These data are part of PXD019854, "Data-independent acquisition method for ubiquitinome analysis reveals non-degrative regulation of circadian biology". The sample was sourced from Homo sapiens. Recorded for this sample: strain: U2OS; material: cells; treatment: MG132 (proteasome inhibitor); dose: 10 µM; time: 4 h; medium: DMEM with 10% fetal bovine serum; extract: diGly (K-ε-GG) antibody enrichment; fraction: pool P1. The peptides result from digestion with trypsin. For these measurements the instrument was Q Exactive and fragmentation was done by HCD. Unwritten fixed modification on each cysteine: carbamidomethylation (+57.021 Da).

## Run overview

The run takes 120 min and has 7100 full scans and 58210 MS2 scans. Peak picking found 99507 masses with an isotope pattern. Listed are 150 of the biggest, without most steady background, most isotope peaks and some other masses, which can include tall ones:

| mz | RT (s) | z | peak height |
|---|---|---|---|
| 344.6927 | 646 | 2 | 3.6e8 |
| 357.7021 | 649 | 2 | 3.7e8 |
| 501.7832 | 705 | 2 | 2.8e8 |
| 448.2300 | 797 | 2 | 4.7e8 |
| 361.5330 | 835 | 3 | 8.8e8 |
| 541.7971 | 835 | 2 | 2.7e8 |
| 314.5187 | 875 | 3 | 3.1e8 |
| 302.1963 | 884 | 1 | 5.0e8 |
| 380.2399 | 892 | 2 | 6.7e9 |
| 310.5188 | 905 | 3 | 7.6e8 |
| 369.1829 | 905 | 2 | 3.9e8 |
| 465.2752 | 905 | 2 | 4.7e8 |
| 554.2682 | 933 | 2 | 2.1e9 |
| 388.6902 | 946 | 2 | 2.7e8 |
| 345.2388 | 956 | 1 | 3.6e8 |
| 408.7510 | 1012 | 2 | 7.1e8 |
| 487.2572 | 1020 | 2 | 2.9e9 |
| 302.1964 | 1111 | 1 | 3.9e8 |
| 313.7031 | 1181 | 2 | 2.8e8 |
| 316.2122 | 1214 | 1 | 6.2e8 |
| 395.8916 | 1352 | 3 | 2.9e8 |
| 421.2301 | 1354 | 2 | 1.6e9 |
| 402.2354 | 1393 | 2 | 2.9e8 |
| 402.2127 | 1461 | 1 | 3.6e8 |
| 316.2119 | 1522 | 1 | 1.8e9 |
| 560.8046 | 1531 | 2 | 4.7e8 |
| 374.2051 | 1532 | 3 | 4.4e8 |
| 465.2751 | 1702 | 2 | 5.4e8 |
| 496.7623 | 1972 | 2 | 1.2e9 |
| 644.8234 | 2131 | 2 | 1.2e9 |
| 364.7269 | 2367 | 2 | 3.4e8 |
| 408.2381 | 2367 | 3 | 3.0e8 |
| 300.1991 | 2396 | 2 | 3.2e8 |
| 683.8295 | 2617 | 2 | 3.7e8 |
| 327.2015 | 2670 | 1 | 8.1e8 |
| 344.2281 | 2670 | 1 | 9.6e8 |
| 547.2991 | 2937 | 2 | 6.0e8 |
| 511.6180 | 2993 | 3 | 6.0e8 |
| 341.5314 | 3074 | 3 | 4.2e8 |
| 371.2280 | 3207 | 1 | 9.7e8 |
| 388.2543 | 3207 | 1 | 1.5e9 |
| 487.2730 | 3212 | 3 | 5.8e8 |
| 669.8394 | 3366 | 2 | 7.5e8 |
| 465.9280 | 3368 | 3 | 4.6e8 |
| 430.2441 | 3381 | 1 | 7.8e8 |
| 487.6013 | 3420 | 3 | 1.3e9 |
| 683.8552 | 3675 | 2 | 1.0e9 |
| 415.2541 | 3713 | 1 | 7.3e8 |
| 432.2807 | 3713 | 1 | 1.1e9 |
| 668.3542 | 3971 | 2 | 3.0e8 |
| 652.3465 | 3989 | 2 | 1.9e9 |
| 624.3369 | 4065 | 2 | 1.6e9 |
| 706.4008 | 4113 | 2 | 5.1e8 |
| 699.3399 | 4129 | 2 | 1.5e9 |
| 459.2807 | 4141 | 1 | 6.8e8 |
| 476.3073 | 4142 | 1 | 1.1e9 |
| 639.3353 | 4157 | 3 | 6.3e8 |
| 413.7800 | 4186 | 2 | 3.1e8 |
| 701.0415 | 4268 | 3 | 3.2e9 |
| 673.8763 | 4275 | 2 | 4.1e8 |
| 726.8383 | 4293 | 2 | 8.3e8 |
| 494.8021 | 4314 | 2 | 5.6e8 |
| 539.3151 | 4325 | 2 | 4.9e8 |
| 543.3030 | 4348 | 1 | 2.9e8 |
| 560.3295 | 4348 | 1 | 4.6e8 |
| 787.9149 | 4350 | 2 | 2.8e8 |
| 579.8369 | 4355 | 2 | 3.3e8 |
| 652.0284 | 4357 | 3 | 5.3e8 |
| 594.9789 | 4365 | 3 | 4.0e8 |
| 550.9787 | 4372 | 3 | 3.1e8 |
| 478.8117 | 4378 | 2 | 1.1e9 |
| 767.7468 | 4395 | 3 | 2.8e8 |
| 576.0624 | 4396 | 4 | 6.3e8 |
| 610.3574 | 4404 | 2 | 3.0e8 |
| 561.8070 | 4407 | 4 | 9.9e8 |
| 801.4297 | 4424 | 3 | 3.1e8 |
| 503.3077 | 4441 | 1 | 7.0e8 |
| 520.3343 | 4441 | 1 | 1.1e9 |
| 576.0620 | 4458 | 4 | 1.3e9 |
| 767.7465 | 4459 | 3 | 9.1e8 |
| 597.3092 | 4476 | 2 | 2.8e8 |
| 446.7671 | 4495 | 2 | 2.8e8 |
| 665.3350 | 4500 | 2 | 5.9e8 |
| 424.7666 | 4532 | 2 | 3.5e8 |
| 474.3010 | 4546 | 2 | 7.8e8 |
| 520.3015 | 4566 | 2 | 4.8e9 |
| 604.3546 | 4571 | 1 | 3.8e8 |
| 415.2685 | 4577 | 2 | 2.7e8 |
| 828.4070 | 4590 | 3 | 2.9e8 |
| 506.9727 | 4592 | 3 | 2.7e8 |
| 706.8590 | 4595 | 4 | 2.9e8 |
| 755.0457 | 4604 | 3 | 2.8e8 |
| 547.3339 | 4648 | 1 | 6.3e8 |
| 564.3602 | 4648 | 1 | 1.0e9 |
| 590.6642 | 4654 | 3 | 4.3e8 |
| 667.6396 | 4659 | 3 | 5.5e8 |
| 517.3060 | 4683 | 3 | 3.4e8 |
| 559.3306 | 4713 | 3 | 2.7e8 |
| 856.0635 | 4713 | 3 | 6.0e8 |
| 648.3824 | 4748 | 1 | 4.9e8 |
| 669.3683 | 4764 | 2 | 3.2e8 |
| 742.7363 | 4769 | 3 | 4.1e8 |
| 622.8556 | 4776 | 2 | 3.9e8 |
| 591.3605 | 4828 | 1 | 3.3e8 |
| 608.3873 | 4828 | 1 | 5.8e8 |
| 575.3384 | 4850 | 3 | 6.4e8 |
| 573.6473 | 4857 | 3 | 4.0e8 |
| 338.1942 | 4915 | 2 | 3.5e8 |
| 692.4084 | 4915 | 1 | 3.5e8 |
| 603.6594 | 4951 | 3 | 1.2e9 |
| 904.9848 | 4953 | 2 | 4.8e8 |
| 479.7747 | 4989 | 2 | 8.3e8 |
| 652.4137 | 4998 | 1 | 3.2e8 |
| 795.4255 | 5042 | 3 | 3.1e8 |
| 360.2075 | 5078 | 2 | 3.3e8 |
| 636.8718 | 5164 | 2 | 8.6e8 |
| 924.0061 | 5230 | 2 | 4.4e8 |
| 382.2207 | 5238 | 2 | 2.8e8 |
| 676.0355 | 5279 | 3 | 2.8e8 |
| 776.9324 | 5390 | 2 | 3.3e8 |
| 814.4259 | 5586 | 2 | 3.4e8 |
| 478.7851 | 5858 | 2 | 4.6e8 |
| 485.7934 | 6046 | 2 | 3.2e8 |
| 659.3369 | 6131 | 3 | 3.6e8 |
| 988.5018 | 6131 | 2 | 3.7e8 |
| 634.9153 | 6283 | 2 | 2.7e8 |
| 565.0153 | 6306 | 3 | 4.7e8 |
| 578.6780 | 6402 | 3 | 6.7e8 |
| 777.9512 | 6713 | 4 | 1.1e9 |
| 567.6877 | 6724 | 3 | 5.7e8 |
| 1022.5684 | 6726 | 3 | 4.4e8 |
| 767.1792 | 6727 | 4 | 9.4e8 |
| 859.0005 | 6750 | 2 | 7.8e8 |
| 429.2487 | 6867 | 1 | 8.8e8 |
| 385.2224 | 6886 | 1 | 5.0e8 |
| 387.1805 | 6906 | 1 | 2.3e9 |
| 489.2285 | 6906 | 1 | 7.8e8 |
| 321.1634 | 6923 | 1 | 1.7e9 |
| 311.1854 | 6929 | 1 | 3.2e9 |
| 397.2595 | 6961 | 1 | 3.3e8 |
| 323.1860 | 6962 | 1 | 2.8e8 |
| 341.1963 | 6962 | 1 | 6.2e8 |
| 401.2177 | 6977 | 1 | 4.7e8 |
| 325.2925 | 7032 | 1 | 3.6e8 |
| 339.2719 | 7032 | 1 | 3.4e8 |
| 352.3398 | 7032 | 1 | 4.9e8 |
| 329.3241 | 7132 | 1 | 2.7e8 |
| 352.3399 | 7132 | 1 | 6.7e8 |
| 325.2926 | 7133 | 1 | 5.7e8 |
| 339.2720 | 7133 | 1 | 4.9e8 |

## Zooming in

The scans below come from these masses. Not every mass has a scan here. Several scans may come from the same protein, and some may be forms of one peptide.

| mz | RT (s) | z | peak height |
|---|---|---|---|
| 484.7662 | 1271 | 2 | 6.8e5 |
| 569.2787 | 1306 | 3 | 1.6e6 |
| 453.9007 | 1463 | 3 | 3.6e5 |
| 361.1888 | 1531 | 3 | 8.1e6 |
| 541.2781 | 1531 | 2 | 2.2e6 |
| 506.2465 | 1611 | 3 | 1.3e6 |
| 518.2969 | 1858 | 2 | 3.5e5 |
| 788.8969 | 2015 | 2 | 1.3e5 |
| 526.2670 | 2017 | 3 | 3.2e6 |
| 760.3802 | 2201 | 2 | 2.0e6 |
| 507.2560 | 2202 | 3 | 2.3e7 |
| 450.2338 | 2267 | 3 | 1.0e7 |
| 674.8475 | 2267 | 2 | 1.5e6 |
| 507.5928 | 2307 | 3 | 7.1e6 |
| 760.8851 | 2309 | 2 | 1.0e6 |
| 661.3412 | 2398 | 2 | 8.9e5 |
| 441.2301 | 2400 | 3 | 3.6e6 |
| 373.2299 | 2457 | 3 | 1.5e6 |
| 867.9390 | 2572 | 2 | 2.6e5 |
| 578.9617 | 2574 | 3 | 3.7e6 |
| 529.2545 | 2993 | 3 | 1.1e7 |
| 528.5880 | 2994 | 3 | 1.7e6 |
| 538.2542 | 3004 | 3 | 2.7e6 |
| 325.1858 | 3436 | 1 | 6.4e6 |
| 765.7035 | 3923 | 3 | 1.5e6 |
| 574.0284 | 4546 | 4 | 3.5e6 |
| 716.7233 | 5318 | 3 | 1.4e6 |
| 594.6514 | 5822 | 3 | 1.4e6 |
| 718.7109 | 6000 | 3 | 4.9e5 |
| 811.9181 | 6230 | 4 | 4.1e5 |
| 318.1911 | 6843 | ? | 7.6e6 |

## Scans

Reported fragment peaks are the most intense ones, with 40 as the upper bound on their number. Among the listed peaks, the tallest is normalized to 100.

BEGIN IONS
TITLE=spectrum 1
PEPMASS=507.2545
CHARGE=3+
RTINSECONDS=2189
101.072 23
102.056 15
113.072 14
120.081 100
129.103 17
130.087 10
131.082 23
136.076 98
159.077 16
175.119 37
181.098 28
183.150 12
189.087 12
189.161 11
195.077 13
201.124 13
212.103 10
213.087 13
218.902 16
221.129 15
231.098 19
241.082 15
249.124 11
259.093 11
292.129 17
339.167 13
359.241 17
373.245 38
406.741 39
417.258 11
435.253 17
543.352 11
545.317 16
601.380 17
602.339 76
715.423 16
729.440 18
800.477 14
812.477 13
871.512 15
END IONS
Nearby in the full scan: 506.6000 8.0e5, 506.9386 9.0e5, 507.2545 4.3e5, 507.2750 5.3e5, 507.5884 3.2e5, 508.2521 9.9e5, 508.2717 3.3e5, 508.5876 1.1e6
Putative peptide: EEFTSGGPLGQK[GG]R
Match confidence: almost certain, 99%
Protein: Platelet-activating factor acetylhydrolase IB subunit beta (PAFAH1B1, P43034)
Annotated peaks: 101.07 imm Q, 102.06 a1, 120.08 imm F, 175.12 y1, 189.09 int TS, 212.10 int GGP, 221.13 int FT-CO, 231.10 a2, 241.08 b2-H2O, 249.12 int FT, 259.09 b2, 406.74 y6²⁺, 417.26 y2, 435.25 y7²⁺, 545.32 y3, 602.34 y4, 715.42 y5, 812.48 y6

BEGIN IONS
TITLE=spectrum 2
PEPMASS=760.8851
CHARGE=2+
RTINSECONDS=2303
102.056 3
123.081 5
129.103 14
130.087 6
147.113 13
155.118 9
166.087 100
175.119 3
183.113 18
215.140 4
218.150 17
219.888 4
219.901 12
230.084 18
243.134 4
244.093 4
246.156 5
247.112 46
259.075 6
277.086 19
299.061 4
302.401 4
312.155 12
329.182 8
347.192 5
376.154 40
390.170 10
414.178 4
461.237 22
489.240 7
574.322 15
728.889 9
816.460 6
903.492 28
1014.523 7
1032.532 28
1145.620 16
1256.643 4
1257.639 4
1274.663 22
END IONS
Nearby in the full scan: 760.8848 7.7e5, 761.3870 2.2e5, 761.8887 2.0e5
Putative peptide: VM[Oxidation]ELESK[GG]LNEAK
Match confidence: almost certain, 99%
Protein: Platelet-activating factor acetylhydrolase IB subunit beta (PAFAH1B1, P43034)
Annotated peaks: 102.06 imm E, 129.10 y1-H2O, 130.09 y1-NH3, 147.11 y1, 183.11 b2-CH4SO, 215.14 int EL-CO, 218.15 y2, 243.13 int EL, 244.09 int NE, 247.11 b2, 259.08 int M[Oxidation]E-H2O, 277.09 int M[Oxidation]E, 312.16 b3-CH4SO, 329.18 y3-H2O, 347.19 y3, 376.15 b3, 390.17 int M[Oxidation]EL, 461.24 y4, 489.24 b4, 574.32 y5, 728.89 p-CH4SO²⁺, 816.46 y6, 903.49 y7, 1014.52 y8-H2O, 1032.53 y8, 1145.62 y9, 1256.64 y10-H2O, 1257.64 y10-NH3, 1274.66 y10

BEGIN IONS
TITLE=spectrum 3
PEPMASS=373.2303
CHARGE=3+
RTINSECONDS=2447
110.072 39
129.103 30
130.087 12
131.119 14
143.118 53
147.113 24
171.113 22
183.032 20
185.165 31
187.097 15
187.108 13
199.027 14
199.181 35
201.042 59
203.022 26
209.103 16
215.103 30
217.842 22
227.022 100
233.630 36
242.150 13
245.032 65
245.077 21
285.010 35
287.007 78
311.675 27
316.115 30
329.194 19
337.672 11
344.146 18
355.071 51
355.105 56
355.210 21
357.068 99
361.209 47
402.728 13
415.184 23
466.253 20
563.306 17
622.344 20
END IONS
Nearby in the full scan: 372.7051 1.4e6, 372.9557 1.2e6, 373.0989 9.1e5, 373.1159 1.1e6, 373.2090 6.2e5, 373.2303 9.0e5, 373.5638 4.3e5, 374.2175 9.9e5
Putative peptide: unassigned

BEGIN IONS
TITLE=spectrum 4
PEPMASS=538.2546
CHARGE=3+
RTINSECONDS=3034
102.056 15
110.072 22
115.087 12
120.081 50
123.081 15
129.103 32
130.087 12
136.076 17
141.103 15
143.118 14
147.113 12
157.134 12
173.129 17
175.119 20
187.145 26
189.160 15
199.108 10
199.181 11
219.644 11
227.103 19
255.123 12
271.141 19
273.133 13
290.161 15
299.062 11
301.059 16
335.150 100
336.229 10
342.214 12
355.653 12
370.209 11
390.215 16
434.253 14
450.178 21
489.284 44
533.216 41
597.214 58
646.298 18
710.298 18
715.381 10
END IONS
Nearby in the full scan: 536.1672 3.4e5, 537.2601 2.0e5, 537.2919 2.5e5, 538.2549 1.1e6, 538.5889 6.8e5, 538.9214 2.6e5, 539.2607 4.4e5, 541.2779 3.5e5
Putative peptide: FK[GG]VPESTLM[Oxidation]DCR
Match confidence: almost certain, 99%
Protein: Transmembrane protein 131-like (TMEM131L, A2VDJ0)
Annotated peaks: 102.06 imm E, 120.08 imm F, 175.12 y1, 199.11 int PE-CO, 227.10 int PE, 335.15 y2, 342.21 int K[GG]V, 355.65 y5²⁺, 390.22 b2, 450.18 y3, 489.28 b3, 533.22 y4-CH4SO, 597.21 y4, 646.30 y5-CH4SO, 710.30 y5, 715.38 b5

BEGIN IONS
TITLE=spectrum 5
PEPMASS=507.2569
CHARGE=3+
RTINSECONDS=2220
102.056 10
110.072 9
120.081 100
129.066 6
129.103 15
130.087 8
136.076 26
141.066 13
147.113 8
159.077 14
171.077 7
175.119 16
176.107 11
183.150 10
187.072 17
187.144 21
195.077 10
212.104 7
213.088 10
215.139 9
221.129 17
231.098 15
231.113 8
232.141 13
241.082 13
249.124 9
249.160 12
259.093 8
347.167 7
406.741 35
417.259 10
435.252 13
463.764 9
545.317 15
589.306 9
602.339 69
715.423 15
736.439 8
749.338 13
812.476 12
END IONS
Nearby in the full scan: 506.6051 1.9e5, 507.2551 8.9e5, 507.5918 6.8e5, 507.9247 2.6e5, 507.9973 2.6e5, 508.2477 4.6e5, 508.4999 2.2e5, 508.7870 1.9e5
Same precursor as scan 1. Recurring here: that scan's y1, y2, y3, y4, y5, y6, y6²⁺ and y7²⁺.
Putative peptide: EEFTSGGPLGQK[GG]R
Match confidence: almost certain, 99%
Protein: Platelet-activating factor acetylhydrolase IB subunit beta (PAFAH1B1, P43034)
Annotated peaks: 102.06 a1, 120.08 imm F, 175.12 y1, 212.10 int GGP, 221.13 int FT-CO, 231.10 a2, 231.11 int FT-H2O, 241.08 b2-H2O, 249.12 int FT, 259.09 b2, 406.74 y6²⁺, 417.26 y2, 435.25 y7²⁺, 463.76 y8²⁺, 545.32 y3, 602.34 y4, 715.42 y5, 812.48 y6

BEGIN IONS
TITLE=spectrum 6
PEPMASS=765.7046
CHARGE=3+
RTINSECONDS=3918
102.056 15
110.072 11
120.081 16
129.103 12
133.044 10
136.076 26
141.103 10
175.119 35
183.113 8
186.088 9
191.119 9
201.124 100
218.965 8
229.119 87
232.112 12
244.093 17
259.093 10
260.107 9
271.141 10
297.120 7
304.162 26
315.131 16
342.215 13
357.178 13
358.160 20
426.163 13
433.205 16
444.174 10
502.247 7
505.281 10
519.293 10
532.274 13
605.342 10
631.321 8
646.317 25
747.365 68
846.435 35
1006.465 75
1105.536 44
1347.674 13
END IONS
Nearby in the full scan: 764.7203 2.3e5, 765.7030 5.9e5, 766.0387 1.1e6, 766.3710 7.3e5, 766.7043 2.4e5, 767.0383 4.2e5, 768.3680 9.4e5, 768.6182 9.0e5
Putative peptide: VEEANELYK[GG]VCVTNVEER
Match confidence: almost certain, 99%
Protein: Rho GTPase-activating protein 29 (ARHGAP29, Q52LW3)
Annotated peaks: 102.06 imm E, 133.04 imm C(cam), 136.08 imm Y, 175.12 y1, 186.09 int AN, 201.12 a2, 229.12 b2, 232.11 int VC-CO, 244.09 int NE, 259.09 int EE, 260.11 int VC, 297.12 int EAN-H2O, 304.16 y2, 315.13 int EAN, 342.22 int K[GG]V, 357.18 int NEL, 358.16 b3, 433.21 y3, 444.17 int EEAN, 502.25 int K[GG]VC, 505.28 int YK[GG]V, 519.29 int LYK[GG], 532.27 y4, 646.32 y5, 747.37 y6, 846.44 y7, 1006.47 y8, 1105.54 y9, 1347.67 y10

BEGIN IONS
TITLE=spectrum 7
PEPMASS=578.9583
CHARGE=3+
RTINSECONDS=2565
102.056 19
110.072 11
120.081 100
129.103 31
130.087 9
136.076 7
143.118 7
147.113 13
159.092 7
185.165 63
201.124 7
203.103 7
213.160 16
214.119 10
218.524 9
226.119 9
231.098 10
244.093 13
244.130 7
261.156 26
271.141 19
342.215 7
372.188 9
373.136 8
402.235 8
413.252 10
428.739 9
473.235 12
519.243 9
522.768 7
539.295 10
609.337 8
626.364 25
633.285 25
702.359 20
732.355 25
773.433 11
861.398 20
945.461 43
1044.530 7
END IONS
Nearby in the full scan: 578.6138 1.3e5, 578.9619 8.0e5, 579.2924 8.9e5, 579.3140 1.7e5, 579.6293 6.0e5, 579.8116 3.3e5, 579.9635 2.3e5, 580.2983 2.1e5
Putative peptide: VK[GG]AVNFTEVNEENK
Match confidence: almost certain, 99%
Protein: Rho GTPase-activating protein 29 (ARHGAP29, Q52LW3)
Annotated peaks: 102.06 imm E, 120.08 imm F, 129.10 y1-H2O, 130.09 y1-NH3, 147.11 y1, 203.10 int TE-CO, 214.12 int VN, 231.10 int TE, 244.09 int NE, 244.13 y2-NH3, 261.16 y2, 342.22 b2, 372.19 y3-H2O, 373.14 int NEE, 413.25 b3, 428.74 b7-H2O²⁺, 519.24 y4, 609.34 b5-NH3, 626.36 b5, 633.29 y5, 732.36 y6, 773.43 b6, 861.40 y7
Probable co-eluting peptide: IVGWYHTGPK [z=2] - 213.16 b2, 402.24 y4, 539.30 y5, 702.36 y6, 945.46 y8, 1044.53 y9

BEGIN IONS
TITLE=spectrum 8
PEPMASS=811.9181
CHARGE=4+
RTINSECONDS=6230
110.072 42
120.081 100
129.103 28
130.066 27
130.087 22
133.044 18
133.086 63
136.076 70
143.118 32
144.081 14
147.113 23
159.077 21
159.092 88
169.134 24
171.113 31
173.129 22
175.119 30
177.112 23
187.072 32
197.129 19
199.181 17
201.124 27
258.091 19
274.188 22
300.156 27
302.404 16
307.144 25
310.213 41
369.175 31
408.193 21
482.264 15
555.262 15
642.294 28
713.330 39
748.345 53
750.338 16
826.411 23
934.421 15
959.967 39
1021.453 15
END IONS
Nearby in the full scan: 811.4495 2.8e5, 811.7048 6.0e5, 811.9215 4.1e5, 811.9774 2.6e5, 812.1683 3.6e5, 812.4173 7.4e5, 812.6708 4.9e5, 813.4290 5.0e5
Putative peptide: DALSLQFEPVLLPTSTTN[Deamidated]FTK[GG]IASFTCK
Match confidence: highly likely, 90%
Protein: Transmembrane protein 131-like (TMEM131L, A2VDJ0)
Annotated peaks: 120.08 imm F, 129.10 y1-H2O, 130.09 y1-NH3, 133.04 imm C(cam), 147.11 y1, 159.08 a2, 187.07 b2, 300.16 b3, 307.14 y2, 310.21 int PVL, 369.18 b4-H2O, 408.19 y3, 482.26 b5-H2O, 555.26 y4, 642.29 y5, 713.33 y6, 826.41 y7, 959.97 y16²⁺

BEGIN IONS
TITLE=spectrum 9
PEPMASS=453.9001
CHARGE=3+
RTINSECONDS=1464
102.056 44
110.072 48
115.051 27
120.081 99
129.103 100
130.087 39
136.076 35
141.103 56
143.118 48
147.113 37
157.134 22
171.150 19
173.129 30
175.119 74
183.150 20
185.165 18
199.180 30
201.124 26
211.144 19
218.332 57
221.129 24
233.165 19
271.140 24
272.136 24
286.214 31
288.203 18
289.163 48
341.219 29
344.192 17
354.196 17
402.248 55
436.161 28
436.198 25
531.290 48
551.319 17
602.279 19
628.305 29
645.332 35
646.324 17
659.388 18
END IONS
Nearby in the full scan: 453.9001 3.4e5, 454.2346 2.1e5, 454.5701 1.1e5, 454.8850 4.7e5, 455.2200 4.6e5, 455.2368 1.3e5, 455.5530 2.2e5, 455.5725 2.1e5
Putative peptide: TK[GG]EEINELNR
Match confidence: almost certain, 99%
Protein: Keratin, type II cuticular Hb3 (KRT83, P78385) (or a close relative), a common contaminant
Annotated peaks: 102.06 imm E, 175.12 y1, 272.14 y2-NH3, 289.16 y2, 344.19 b2, 402.25 y3, 531.29 y4, 602.28 b4, 628.31 y5-NH3, 645.33 y5

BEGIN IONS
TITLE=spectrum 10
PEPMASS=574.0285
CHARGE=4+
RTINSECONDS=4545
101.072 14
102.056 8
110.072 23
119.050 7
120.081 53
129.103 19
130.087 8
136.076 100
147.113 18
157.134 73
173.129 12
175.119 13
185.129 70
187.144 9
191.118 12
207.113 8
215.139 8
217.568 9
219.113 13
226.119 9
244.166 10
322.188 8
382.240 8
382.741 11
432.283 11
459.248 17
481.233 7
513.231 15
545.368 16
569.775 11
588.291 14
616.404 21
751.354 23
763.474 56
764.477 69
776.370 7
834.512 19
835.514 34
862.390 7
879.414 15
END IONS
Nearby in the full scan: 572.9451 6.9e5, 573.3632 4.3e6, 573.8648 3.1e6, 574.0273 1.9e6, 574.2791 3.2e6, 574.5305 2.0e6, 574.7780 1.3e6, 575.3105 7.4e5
Putative peptide: YPQCLHM[Oxidation]LELLQYEHFR
Match confidence: highly likely, 90%
Protein: Mediator of RNA polymerase II transcription subunit 31 (MED31, Q9Y3C7)
Annotated peaks: 101.07 imm Q, 102.06 imm E, 110.07 imm H, 120.08 imm F, 136.08 imm Y, 175.12 y1, 322.19 y2, 459.25 y3, 569.78 p-NH3⁴⁺, 588.29 y4, 751.35 y5, 862.39 y6-NH3, 879.41 y6

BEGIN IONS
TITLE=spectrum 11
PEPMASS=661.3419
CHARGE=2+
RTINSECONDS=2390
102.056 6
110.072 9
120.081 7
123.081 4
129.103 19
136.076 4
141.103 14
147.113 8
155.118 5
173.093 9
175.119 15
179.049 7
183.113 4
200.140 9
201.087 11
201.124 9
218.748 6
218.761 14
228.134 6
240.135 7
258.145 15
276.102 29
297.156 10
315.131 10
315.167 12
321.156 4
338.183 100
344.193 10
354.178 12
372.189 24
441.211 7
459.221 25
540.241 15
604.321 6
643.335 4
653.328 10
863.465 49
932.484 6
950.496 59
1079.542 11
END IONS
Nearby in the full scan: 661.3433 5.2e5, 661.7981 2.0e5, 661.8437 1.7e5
Putative peptide: K[GG]ESPLLSDYR
Match confidence: almost certain, 99%
Protein: Retrotransposon Gag-like protein 8B (RTL8B, Q17RB0)
Annotated peaks: 102.06 imm E, 136.08 imm Y, 175.12 y1, 183.11 int LS-H2O, 201.12 int LS, 321.16 y2-NH3, 338.18 y2, 344.19 a2, 354.18 b2-H2O, 372.19 b2, 441.21 b3-H2O, 459.22 b3, 540.24 y4, 653.33 y5, 863.47 y7, 932.48 y8-H2O, 950.50 y8, 1079.54 y9

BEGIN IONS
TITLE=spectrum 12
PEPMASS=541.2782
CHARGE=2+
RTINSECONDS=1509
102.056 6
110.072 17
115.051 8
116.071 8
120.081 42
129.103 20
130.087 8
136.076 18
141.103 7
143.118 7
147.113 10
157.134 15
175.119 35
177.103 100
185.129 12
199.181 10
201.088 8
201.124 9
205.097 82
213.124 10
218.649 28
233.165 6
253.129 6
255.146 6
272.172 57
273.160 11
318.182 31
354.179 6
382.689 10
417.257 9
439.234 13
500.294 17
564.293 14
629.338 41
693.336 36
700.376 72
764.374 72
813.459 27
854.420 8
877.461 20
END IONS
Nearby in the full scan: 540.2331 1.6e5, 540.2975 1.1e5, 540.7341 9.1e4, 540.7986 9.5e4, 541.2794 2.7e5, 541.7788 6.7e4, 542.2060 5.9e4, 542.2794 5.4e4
Putative peptide: GFLAEM[Oxidation]K[GG]R
Match confidence: almost certain, 99%
Protein: Retrotransposon Gag-like protein 8A (RTL8A, Q9BWD3) (or a close relative)
Annotated peaks: 102.06 imm E, 120.08 imm F, 157.13 int LA-CO, 175.12 y1, 177.10 a2, 185.13 int LA, 201.09 int AE, 205.10 b2, 318.18 b3, 382.69 y5²⁺, 417.26 y2, 439.23 y6²⁺, 500.29 y3-CH4SO, 564.29 y3, 629.34 y4-CH4SO, 693.34 y4, 700.38 y5-CH4SO, 764.37 y5, 813.46 y6-CH4SO, 877.46 y6

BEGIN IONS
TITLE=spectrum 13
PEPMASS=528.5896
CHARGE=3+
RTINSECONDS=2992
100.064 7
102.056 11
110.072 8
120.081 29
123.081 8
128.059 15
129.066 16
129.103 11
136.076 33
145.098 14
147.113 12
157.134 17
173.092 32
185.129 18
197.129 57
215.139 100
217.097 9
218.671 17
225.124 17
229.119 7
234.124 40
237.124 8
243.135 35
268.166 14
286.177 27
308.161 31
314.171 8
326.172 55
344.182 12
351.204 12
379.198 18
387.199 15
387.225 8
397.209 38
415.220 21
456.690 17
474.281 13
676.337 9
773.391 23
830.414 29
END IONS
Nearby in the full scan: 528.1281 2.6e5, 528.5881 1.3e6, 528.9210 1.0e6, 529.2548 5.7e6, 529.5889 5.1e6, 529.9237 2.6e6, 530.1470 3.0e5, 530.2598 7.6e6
Putative peptide: NFLDTYGPSDK[GG]GR
Match confidence: highly likely, 90%
Protein: Transmembrane protein 131-like (TMEM131L, A2VDJ0)
Annotated peaks: 120.08 imm F, 136.08 imm Y, 234.12 a2, 387.20 y6²⁺, 474.28 y3, 676.34 y5, 773.39 y6, 830.41 y7

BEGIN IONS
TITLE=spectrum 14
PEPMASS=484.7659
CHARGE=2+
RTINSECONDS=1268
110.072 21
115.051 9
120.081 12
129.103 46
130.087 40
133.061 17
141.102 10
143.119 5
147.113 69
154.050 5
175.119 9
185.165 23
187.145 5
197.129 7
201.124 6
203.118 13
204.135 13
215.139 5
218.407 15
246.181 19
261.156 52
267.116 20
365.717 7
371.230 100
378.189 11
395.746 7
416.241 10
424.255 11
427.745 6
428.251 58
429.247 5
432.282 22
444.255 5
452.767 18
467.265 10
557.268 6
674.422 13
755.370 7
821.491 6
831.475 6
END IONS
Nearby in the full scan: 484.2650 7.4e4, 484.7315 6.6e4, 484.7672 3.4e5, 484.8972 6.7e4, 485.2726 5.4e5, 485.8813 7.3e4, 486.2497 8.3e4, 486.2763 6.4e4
Putative peptide: M[Oxidation]FK[GG]SVVK
Match confidence: almost certain, 99%
Protein: BTB/POZ domain-containing protein KCTD14 (KCTD14, Q9BQ13)
Annotated peaks: 120.08 imm F, 129.10 y1-H2O, 130.09 y1-NH3, 147.11 y1, 246.18 y2, 267.12 a2, 429.25 int K[GG]SV, 432.28 y4, 452.77 p-CH4SO²⁺, 674.42 y5, 821.49 y6

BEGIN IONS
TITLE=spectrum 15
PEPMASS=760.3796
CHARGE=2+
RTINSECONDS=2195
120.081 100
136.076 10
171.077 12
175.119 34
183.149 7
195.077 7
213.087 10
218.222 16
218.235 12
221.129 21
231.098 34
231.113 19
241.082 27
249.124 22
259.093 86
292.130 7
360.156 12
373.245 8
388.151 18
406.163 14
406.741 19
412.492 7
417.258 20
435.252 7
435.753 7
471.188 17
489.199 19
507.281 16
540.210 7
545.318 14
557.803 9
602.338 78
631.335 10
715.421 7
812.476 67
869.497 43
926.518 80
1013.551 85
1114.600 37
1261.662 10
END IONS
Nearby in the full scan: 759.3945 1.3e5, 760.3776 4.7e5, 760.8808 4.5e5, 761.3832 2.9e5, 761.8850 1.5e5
Same neutral mass as scan 1, in a different charge state and at about the same time. Shared peaks include that scan's y1, y2, y3, y4, y5, y6, y6²⁺ and y7²⁺.
Putative peptide: EEFTSGGPLGQK[GG]R
Match confidence: almost certain, 99%
Protein: Platelet-activating factor acetylhydrolase IB subunit beta (PAFAH1B1, P43034)
Annotated peaks: 120.08 imm F, 175.12 y1, 221.13 int FT-CO, 231.10 a2, 231.11 int FT-H2O, 241.08 b2-H2O, 249.12 int FT, 259.09 b2, 388.15 b3-H2O, 406.16 b3, 406.74 y6²⁺, 417.26 y2, 435.25 y7²⁺, 435.75 y7²⁺ M+1, 489.20 b4-H2O, 507.28 y9²⁺, 545.32 y3, 557.80 y10²⁺, 602.34 y4, 631.34 y11²⁺, 715.42 y5, 812.48 y6, 869.50 y7, 926.52 y8, 1013.55 y9, 1114.60 y10, 1261.66 y11

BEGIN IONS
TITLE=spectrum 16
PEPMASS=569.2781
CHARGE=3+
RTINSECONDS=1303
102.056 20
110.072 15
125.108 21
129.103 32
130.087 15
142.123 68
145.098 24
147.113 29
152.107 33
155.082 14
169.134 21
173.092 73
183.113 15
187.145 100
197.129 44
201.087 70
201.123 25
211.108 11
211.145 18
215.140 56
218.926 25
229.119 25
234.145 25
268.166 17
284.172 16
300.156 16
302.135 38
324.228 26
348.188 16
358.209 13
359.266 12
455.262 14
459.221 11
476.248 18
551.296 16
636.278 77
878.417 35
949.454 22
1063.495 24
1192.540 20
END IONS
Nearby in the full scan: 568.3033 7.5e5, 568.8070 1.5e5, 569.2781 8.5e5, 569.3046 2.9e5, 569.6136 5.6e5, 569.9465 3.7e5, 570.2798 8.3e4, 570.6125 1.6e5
Putative peptide: LTAEVENAK[GG]CQNSK
Match confidence: almost certain, 99%
Protein: Keratin, type II cuticular Hb3 (KRT83, P78385) (or a close relative), a common contaminant
Annotated peaks: 102.06 imm E, 129.10 y1-H2O, 130.09 y1-NH3, 145.10 int TA-CO, 147.11 y1, 155.08 int TA-H2O, 173.09 int TA, 187.15 a2, 197.13 b2-H2O, 201.09 int AE, 201.12 int EV-CO, 211.11 int EV-H2O, 215.14 b2, 229.12 int EV, 234.15 y2, 268.17 b3-H2O, 300.16 int AEV, 302.14 int TAE, 348.19 y3, 459.22 y4-NH3, 476.25 y4, 636.28 y5, 878.42 y6, 949.45 y7, 1063.50 y8, 1192.54 y9

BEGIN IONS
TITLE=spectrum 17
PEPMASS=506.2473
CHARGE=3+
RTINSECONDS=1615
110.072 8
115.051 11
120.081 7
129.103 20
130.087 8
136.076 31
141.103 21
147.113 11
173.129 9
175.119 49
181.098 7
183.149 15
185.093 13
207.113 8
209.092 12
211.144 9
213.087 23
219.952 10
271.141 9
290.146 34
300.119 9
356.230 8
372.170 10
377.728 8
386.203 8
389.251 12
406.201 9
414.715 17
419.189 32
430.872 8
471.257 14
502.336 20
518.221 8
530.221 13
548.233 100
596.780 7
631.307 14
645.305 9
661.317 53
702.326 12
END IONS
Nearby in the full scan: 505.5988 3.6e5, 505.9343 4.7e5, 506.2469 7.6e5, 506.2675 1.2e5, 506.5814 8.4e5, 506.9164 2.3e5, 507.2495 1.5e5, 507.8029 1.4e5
Putative peptide: LPDSSNK[GG]IEEDR
Match confidence: almost certain, 99%
Protein: Rho GTPase-activating protein 29 (ARHGAP29, Q52LW3)
Annotated peaks: 175.12 y1, 183.15 a2, 185.09 int PD-CO, 211.14 b2, 213.09 int PD, 290.15 y2, 300.12 int PDS, 356.23 int K[GG]I, 419.19 y3, 530.22 y4-H2O, 548.23 y4, 661.32 y5, 702.33 y11²⁺

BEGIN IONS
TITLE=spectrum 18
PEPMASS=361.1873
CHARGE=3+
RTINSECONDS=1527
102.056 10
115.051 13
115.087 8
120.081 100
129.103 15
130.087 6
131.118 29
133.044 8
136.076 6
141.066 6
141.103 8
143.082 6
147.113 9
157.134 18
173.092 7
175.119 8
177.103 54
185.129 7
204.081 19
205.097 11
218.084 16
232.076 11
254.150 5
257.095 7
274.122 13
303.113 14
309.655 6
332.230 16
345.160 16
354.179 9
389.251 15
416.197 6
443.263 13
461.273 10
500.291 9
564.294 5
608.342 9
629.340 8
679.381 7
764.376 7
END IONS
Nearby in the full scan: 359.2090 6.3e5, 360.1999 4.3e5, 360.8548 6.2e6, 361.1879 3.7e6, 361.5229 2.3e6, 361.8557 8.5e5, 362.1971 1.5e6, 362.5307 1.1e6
The same neutral mass as scan 12, in a different charge state and at about the same time. The peaks in common include that scan's b2, y1, y3 and y5.
Putative peptide: GFLAEM[Oxidation]K[GG]R
Match confidence: more likely than not, 65%
Protein: Retrotransposon Gag-like protein 8A (RTL8A, Q9BWD3) (or a close relative), if the peptide is right
Annotated peaks: 102.06 imm E, 120.08 imm F, 175.12 y1, 177.10 a2, 205.10 b2, 500.29 y3-CH4SO, 564.29 y3, 629.34 y4-CH4SO, 764.38 y5

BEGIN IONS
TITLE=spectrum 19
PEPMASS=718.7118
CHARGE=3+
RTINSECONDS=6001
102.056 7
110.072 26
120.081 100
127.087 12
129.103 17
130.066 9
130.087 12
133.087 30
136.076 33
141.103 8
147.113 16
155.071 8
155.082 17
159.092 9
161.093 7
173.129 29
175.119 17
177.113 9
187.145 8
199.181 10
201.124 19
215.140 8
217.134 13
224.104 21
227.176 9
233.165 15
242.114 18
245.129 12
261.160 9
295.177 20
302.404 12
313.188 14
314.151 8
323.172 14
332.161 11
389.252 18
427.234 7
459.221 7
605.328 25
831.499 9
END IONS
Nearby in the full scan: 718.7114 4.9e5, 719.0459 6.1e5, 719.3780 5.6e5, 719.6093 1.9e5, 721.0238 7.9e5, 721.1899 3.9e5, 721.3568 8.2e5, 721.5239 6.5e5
Putative peptide: GPSVPFSIFDEFLLSEK[GG]K
Match confidence: highly likely, 90%
Protein: Mitotic checkpoint serine/threonine-protein kinase BUB1 beta (BUB1B, O60566)
Annotated peaks: 102.06 imm E, 120.08 imm F, 127.09 a2, 129.10 y1-H2O, 130.09 y1-NH3, 147.11 y1, 155.08 b2, 173.13 int SI-CO, 199.18 int LL-CO, 201.12 int SI, 217.13 int PF-CO, 224.10 b3-H2O, 227.18 int LL, 233.17 int IF-CO, 242.11 b3, 245.13 int PF, 261.16 int IF, 314.15 int PFS-H2O, 323.17 b4-H2O, 332.16 int PFS, 389.25 y2, 459.22 int SEK[GG], 605.33 y4, 831.50 y6

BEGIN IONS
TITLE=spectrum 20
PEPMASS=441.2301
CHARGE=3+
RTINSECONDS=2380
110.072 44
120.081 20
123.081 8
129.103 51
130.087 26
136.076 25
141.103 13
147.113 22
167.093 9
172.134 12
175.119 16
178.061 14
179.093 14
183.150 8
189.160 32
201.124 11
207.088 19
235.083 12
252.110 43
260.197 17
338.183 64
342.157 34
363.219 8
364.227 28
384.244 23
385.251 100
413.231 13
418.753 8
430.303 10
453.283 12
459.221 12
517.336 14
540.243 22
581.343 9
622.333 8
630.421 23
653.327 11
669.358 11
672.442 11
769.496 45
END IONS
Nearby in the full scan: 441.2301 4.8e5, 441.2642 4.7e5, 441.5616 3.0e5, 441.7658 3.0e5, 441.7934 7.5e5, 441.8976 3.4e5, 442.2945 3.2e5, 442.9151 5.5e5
Same neutral mass as scan 11, in a different charge state and at about the same time. Shared peaks include scan 11's b3, y1, y2, y4 and y5.
Putative peptide: K[GG]ESPLLSDYR
Match confidence: almost certain, 99%
Protein: Retrotransposon Gag-like protein 8B (RTL8B, Q17RB0)
Annotated peaks: 136.08 imm Y, 175.12 y1, 338.18 y2, 459.22 b3, 540.24 y4, 653.33 y5, 669.36 b5

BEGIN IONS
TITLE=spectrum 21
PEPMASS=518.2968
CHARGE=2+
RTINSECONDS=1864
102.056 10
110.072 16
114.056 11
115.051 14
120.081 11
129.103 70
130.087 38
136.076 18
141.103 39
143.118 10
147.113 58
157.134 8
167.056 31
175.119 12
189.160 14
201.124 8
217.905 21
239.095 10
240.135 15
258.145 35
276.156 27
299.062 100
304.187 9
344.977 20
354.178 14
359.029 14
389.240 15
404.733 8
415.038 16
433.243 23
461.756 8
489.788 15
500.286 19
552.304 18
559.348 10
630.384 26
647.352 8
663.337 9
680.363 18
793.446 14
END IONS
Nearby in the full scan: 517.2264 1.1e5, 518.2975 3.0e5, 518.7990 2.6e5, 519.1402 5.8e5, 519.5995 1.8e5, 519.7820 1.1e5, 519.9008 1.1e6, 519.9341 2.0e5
Putative peptide: K[GG]YAGLLEK
Match confidence: almost certain, 99%
Protein: Platelet-activating factor acetylhydrolase IB subunit beta (PAFAH1B1, P43034)
Annotated peaks: 102.06 imm E, 129.10 y1-H2O, 130.09 y1-NH3, 136.08 imm Y, 147.11 y1, 258.15 y2-H2O, 276.16 y2, 389.24 y3, 559.35 y5, 630.38 y6, 647.35 b5, 793.45 y7

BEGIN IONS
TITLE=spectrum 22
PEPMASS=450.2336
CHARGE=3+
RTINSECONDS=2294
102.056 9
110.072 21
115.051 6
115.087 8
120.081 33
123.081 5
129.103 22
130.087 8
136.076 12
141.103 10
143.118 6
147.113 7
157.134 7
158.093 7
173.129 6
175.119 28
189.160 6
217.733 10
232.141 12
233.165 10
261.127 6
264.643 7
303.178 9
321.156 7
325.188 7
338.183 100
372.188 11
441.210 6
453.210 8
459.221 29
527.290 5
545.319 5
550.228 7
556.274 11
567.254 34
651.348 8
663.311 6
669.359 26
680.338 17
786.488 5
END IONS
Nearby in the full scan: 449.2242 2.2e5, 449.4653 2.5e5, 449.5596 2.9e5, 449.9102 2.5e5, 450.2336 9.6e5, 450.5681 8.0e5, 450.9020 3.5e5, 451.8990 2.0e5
Putative peptide: K[GG]ESPLLNDYR
Match confidence: almost certain, 99%
Protein: Retrotransposon Gag-like protein 8A (RTL8A, Q9BWD3) (or a close relative)
Annotated peaks: 102.06 imm E, 136.08 imm Y, 158.09 y1-NH3, 175.12 y1, 321.16 y2-NH3, 338.18 y2, 372.19 b2, 441.21 b3-H2O, 453.21 y3, 459.22 b3, 550.23 y4-NH3, 556.27 b4, 567.25 y4, 651.35 b5-H2O, 663.31 y5-NH3, 669.36 b5, 680.34 y5

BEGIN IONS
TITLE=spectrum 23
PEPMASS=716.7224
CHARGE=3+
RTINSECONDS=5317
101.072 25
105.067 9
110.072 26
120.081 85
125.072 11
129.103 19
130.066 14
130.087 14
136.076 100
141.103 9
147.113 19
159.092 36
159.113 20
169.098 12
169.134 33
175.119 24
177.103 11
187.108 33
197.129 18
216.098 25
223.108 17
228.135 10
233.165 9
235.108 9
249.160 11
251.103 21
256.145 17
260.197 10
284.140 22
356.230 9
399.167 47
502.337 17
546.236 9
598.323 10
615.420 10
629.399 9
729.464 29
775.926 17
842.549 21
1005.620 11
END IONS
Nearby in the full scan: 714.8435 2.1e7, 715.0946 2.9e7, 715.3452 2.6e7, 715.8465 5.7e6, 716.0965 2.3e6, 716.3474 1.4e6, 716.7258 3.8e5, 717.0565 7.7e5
Putative peptide: VSSQPVPWDFYINLK[GG]LK
Match confidence: almost certain, 99%
Protein: Mitotic checkpoint serine/threonine-protein kinase BUB1 beta (BUB1B, O60566)
Annotated peaks: 101.07 imm Q, 120.08 imm F, 129.10 y1-H2O, 130.09 y1-NH3, 136.08 imm Y, 147.11 y1, 159.09 imm W, 159.11 a2, 169.10 b2-H2O, 169.13 int PV-CO, 187.11 b2, 197.13 int PV, 216.10 int SQ, 228.14 int IN, 256.15 int PW-CO, 260.20 y2, 284.14 int PW, 356.23 int LK[GG], 399.17 int PWD, 502.34 y3, 546.24 int PWDF, 598.32 b6, 615.42 y4, 729.46 y5, 775.93 y11²⁺, 842.55 y6, 1005.62 y7

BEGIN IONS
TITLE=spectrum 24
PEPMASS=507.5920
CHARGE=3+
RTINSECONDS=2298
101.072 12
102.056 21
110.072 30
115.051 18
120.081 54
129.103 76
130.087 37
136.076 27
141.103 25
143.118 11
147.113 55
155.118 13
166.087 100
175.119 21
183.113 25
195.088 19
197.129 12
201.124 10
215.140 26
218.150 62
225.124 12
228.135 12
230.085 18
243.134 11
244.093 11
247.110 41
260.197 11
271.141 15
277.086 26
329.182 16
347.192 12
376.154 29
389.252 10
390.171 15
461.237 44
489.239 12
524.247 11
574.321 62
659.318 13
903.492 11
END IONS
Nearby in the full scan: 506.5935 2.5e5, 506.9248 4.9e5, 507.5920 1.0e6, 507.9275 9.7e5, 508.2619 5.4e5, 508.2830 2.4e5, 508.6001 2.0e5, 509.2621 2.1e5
Same neutral mass as scan 2, at another charge and at about the same time. Recurring here: scan 2's b3, b4, y1, y2, y3, y4, y5 and y7.
Putative peptide: VM[Oxidation]ELESK[GG]LNEAK
Match confidence: almost certain, 99%
Protein: Platelet-activating factor acetylhydrolase IB subunit beta (PAFAH1B1, P43034)
Annotated peaks: 102.06 imm E, 129.10 y1-H2O, 130.09 y1-NH3, 147.11 y1, 183.11 b2-CH4SO, 201.12 y2-NH3, 218.15 y2, 247.11 b2, 329.18 y3-H2O, 347.19 y3, 376.15 b3, 390.17 int M[Oxidation]EL, 461.24 y4, 489.24 b4, 574.32 y5, 903.49 y7

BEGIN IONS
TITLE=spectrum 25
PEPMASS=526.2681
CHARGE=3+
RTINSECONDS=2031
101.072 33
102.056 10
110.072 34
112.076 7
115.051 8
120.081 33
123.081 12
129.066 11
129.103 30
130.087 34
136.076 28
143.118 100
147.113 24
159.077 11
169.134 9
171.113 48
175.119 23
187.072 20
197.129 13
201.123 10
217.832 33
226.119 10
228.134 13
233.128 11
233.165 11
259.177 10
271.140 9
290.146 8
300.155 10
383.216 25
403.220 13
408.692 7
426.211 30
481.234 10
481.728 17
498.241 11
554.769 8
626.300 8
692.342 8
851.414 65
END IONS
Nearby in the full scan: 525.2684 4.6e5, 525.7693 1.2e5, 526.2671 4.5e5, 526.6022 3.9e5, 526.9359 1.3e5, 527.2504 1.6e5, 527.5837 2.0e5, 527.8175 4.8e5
Putative peptide: GLGELGAQPQQDHAR
Match confidence: almost certain, 99%
Protein: Glucagon-like peptide 2 receptor (GLP2R, O95838)
Annotated peaks: 101.07 imm Q, 102.06 imm E, 110.07 imm H, 129.07 int GA, 143.12 a2, 159.08 int GE-CO, 171.11 b2, 175.12 y1, 187.07 int GE, 226.12 int QP, 228.13 b3, 300.16 int LGE, 383.22 y3, 426.21 y7²⁺, 481.23 y8-H2O²⁺, 481.73 y8-NH3²⁺, 498.24 y4, 626.30 y5, 851.41 y7

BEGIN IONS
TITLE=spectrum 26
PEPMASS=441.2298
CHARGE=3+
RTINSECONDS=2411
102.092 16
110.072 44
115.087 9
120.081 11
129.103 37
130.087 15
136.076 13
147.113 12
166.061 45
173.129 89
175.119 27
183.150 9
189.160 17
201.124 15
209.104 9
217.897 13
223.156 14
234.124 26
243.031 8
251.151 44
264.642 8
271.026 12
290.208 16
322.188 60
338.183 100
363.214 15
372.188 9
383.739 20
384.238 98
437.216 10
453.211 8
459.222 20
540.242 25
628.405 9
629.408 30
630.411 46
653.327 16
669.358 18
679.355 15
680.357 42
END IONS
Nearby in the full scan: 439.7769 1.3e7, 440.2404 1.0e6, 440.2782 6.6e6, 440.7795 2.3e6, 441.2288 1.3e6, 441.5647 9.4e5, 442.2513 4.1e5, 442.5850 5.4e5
The same precursor as scan 20. Shared peaks include scan 20's b3, b5, y1, y2, y4 and y5.
Putative peptide: K[GG]ESPLLSDYR
Match confidence: almost certain, 99%
Protein: Retrotransposon Gag-like protein 8B (RTL8B, Q17RB0)
Annotated peaks: 136.08 imm Y, 175.12 y1, 338.18 y2, 372.19 b2, 453.21 y3, 459.22 b3, 540.24 y4, 653.33 y5, 669.36 b5

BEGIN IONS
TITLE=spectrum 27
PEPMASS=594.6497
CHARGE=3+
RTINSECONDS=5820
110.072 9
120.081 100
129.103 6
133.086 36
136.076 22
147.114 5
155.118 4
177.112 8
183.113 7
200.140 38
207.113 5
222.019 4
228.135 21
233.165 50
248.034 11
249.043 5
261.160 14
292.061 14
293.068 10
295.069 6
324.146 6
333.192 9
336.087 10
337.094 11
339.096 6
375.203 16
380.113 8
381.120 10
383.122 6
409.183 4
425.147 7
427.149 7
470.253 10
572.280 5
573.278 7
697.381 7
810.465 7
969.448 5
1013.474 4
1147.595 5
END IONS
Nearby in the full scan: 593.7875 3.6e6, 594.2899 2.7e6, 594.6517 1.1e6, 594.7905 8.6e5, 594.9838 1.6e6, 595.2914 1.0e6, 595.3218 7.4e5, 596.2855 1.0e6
Putative peptide: FLNIFSSYLNLHWK
Match confidence: almost certain, 99%
Protein: FAST kinase domain-containing protein 5, mitochondrial (FASTKD5, Q7L8L6)
Annotated peaks: 110.07 imm H, 120.08 imm F, 129.10 y1-H2O, 136.08 imm Y, 147.11 y1, 200.14 int LN-CO, 228.14 int LN, 233.17 a2, 261.16 b2, 324.15 int HW, 333.19 y2, 375.20 b3, 470.25 y3, 697.38 y5, 810.47 y6, 1147.60 y9

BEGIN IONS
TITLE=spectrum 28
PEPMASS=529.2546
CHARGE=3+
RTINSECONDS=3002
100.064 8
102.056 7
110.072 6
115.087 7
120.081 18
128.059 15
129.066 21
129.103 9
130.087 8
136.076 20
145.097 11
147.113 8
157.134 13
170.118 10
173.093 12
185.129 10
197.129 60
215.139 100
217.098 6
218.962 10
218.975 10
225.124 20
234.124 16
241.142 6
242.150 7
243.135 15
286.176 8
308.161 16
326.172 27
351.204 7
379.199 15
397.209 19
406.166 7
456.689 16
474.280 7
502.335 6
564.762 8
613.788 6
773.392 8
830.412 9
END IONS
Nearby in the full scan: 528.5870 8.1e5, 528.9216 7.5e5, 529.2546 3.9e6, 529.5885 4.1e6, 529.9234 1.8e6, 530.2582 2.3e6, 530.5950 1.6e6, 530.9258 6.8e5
Putative peptide: NFLDTYGPSDK[GG]GR as its M+2 isotope
Match confidence: about even, 55%
Protein: Transmembrane protein 131-like (TMEM131L, A2VDJ0), if the peptide is right
Annotated peaks: 120.08 imm F, 136.08 imm Y, 234.12 a2, 474.28 y3, 773.39 y6, 830.41 y7

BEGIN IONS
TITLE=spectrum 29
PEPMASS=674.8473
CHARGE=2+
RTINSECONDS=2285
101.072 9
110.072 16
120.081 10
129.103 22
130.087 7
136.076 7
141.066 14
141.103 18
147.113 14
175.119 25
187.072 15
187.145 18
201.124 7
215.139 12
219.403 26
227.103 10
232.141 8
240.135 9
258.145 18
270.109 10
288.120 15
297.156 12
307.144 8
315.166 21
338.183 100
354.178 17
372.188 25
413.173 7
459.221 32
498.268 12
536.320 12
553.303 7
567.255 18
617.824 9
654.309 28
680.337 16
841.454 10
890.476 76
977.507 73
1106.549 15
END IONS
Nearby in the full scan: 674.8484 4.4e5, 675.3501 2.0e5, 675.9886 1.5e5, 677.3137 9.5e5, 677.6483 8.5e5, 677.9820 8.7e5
The same neutral mass as scan 22, in a different charge state and at about the same time. The peaks in common include that scan's b2, b3, y1, y2, y4 and y5.
Putative peptide: K[GG]ESPLLNDYR
Match confidence: almost certain, 99%
Protein: Retrotransposon Gag-like protein 8A (RTL8A, Q9BWD3) (or a close relative)
Annotated peaks: 136.08 imm Y, 175.12 y1, 338.18 y2, 354.18 b2-H2O, 372.19 b2, 459.22 b3, 553.30 int PLLND, 567.26 y4, 680.34 y5, 890.48 y7, 977.51 y8, 1106.55 y9

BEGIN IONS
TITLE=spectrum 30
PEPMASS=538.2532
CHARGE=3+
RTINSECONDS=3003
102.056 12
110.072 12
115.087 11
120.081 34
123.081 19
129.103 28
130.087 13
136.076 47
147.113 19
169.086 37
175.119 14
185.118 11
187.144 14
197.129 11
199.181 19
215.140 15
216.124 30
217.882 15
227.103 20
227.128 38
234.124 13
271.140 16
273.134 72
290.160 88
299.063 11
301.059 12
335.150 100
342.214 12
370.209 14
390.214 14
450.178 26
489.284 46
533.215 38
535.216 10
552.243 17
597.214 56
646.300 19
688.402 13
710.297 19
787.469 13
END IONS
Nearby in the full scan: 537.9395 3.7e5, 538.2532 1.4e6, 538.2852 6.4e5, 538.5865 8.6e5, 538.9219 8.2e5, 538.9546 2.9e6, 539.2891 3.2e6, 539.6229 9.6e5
The same precursor as scan 4. Recurring here: that scan's b2, b3, y1, y2, y3, y4 and y5.
Putative peptide: FK[GG]VPESTLM[Oxidation]DCR
Match confidence: almost certain, 99%
Protein: Transmembrane protein 131-like (TMEM131L, A2VDJ0)
Annotated peaks: 102.06 imm E, 120.08 imm F, 175.12 y1, 335.15 y2, 390.21 b2, 450.18 y3, 489.28 b3, 533.22 y4-CH4SO, 597.21 y4, 646.30 y5-CH4SO, 710.30 y5

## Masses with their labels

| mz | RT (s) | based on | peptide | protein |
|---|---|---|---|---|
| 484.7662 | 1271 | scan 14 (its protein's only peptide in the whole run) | M[Oxidation]FK[GG]SVVK | KCTD14 (rests on one peptide) |
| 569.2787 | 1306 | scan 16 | LTAEVENAK[GG]CQNSK | KRT83 (or a close relative), a contaminant |
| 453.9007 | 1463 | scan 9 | TK[GG]EEINELNR | KRT83 (or a close relative), a contaminant |
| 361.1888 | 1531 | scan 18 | GFLAEM[Oxidation]K[GG]R (uncertain) | RTL8A (or a close relative), if the peptide is right |
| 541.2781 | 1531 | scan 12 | GFLAEM[Oxidation]K[GG]R | RTL8A (or a close relative) |
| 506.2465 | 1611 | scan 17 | LPDSSNK[GG]IEEDR | ARHGAP29 |
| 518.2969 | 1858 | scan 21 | K[GG]YAGLLEK | PAFAH1B1 |
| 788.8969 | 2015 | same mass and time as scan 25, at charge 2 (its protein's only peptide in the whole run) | GLGELGAQPQQDHAR | GLP2R (rests on one peptide) |
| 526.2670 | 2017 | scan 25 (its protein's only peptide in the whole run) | GLGELGAQPQQDHAR | GLP2R (rests on one peptide) |
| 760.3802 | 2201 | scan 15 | EEFTSGGPLGQK[GG]R | PAFAH1B1 |
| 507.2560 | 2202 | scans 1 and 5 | EEFTSGGPLGQK[GG]R | PAFAH1B1 |
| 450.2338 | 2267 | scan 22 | K[GG]ESPLLNDYR | RTL8A (or a close relative) |
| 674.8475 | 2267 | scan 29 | K[GG]ESPLLNDYR | RTL8A (or a close relative) |
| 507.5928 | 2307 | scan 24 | VM[Oxidation]ELESK[GG]LNEAK | PAFAH1B1 |
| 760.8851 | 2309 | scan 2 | VM[Oxidation]ELESK[GG]LNEAK | PAFAH1B1 |
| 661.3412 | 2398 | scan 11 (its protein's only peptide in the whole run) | K[GG]ESPLLSDYR | RTL8B (rests on one peptide) |
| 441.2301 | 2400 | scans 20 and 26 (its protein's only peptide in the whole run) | K[GG]ESPLLSDYR | RTL8B (rests on one peptide) |
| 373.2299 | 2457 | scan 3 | unassigned | - |
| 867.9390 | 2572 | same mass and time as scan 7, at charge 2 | VK[GG]AVNFTEVNEENK | ARHGAP29 |
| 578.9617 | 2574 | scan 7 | VK[GG]AVNFTEVNEENK | ARHGAP29 |
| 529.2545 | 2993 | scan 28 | NFLDTYGPSDK[GG]GR as its M+2 isotope (uncertain) | TMEM131L, if the peptide is right |
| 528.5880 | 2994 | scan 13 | NFLDTYGPSDK[GG]GR | TMEM131L |
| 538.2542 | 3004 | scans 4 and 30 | FK[GG]VPESTLM[Oxidation]DCR | TMEM131L |
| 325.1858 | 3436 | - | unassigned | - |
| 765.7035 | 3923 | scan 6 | VEEANELYK[GG]VCVTNVEER | ARHGAP29 |
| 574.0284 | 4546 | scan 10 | YPQCLHM[Oxidation]LELLQYEHFR | MED31 |
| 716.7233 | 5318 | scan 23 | VSSQPVPWDFYINLK[GG]LK | BUB1B |
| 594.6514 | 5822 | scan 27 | FLNIFSSYLNLHWK | FASTKD5 |
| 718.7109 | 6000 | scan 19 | GPSVPFSIFDEFLLSEK[GG]K | BUB1B |
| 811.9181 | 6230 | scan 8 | DALSLQFEPVLLPTSTTN[Deamidated]FTK[GG]IASFTCK | TMEM131L |
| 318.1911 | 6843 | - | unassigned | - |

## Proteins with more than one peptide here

- Scans 1, 2, 5, 15, 21 and 24: 3 peptides of Platelet-activating factor acetylhydrolase IB subunit beta (PAFAH1B1, P43034). These scans cover residues 46-53 and 65-89 of its 410 residues.
- Scans 4, 8, 13 and 30: 3 peptides of Transmembrane protein 131-like (TMEM131L, A2VDJ0). These scans cover residues 326-353, 742-753 and 934-946 of its 1609 residues. Scan 28 may belong here too.
- Scans 6, 7 and 17: 3 peptides of Rho GTPase-activating protein 29 (ARHGAP29, Q52LW3). These scans cover residues 112-125, 382-399 and 506-517 of its 1261 residues.
- Scans 9 and 16: 2 peptides of Keratin, type II cuticular Hb3 (KRT83, P78385), a common contaminant. These scans cover residues 323-332 and 337-350 of its 493 residues. Each could also come from a close relative.
- Scans 12, 22 and 29: 2 peptides of Retrotransposon Gag-like protein 8A (RTL8A, Q9BWD3). These scans cover residues 86-103 of its 113 residues. Each could also come from a close relative. Scan 18 may belong here too.
- Scans 19 and 23: 2 peptides of Mitotic checkpoint serine/threonine-protein kinase BUB1 beta (BUB1B, O60566). These scans cover residues 523-540 and 796-812 of its 1050 residues.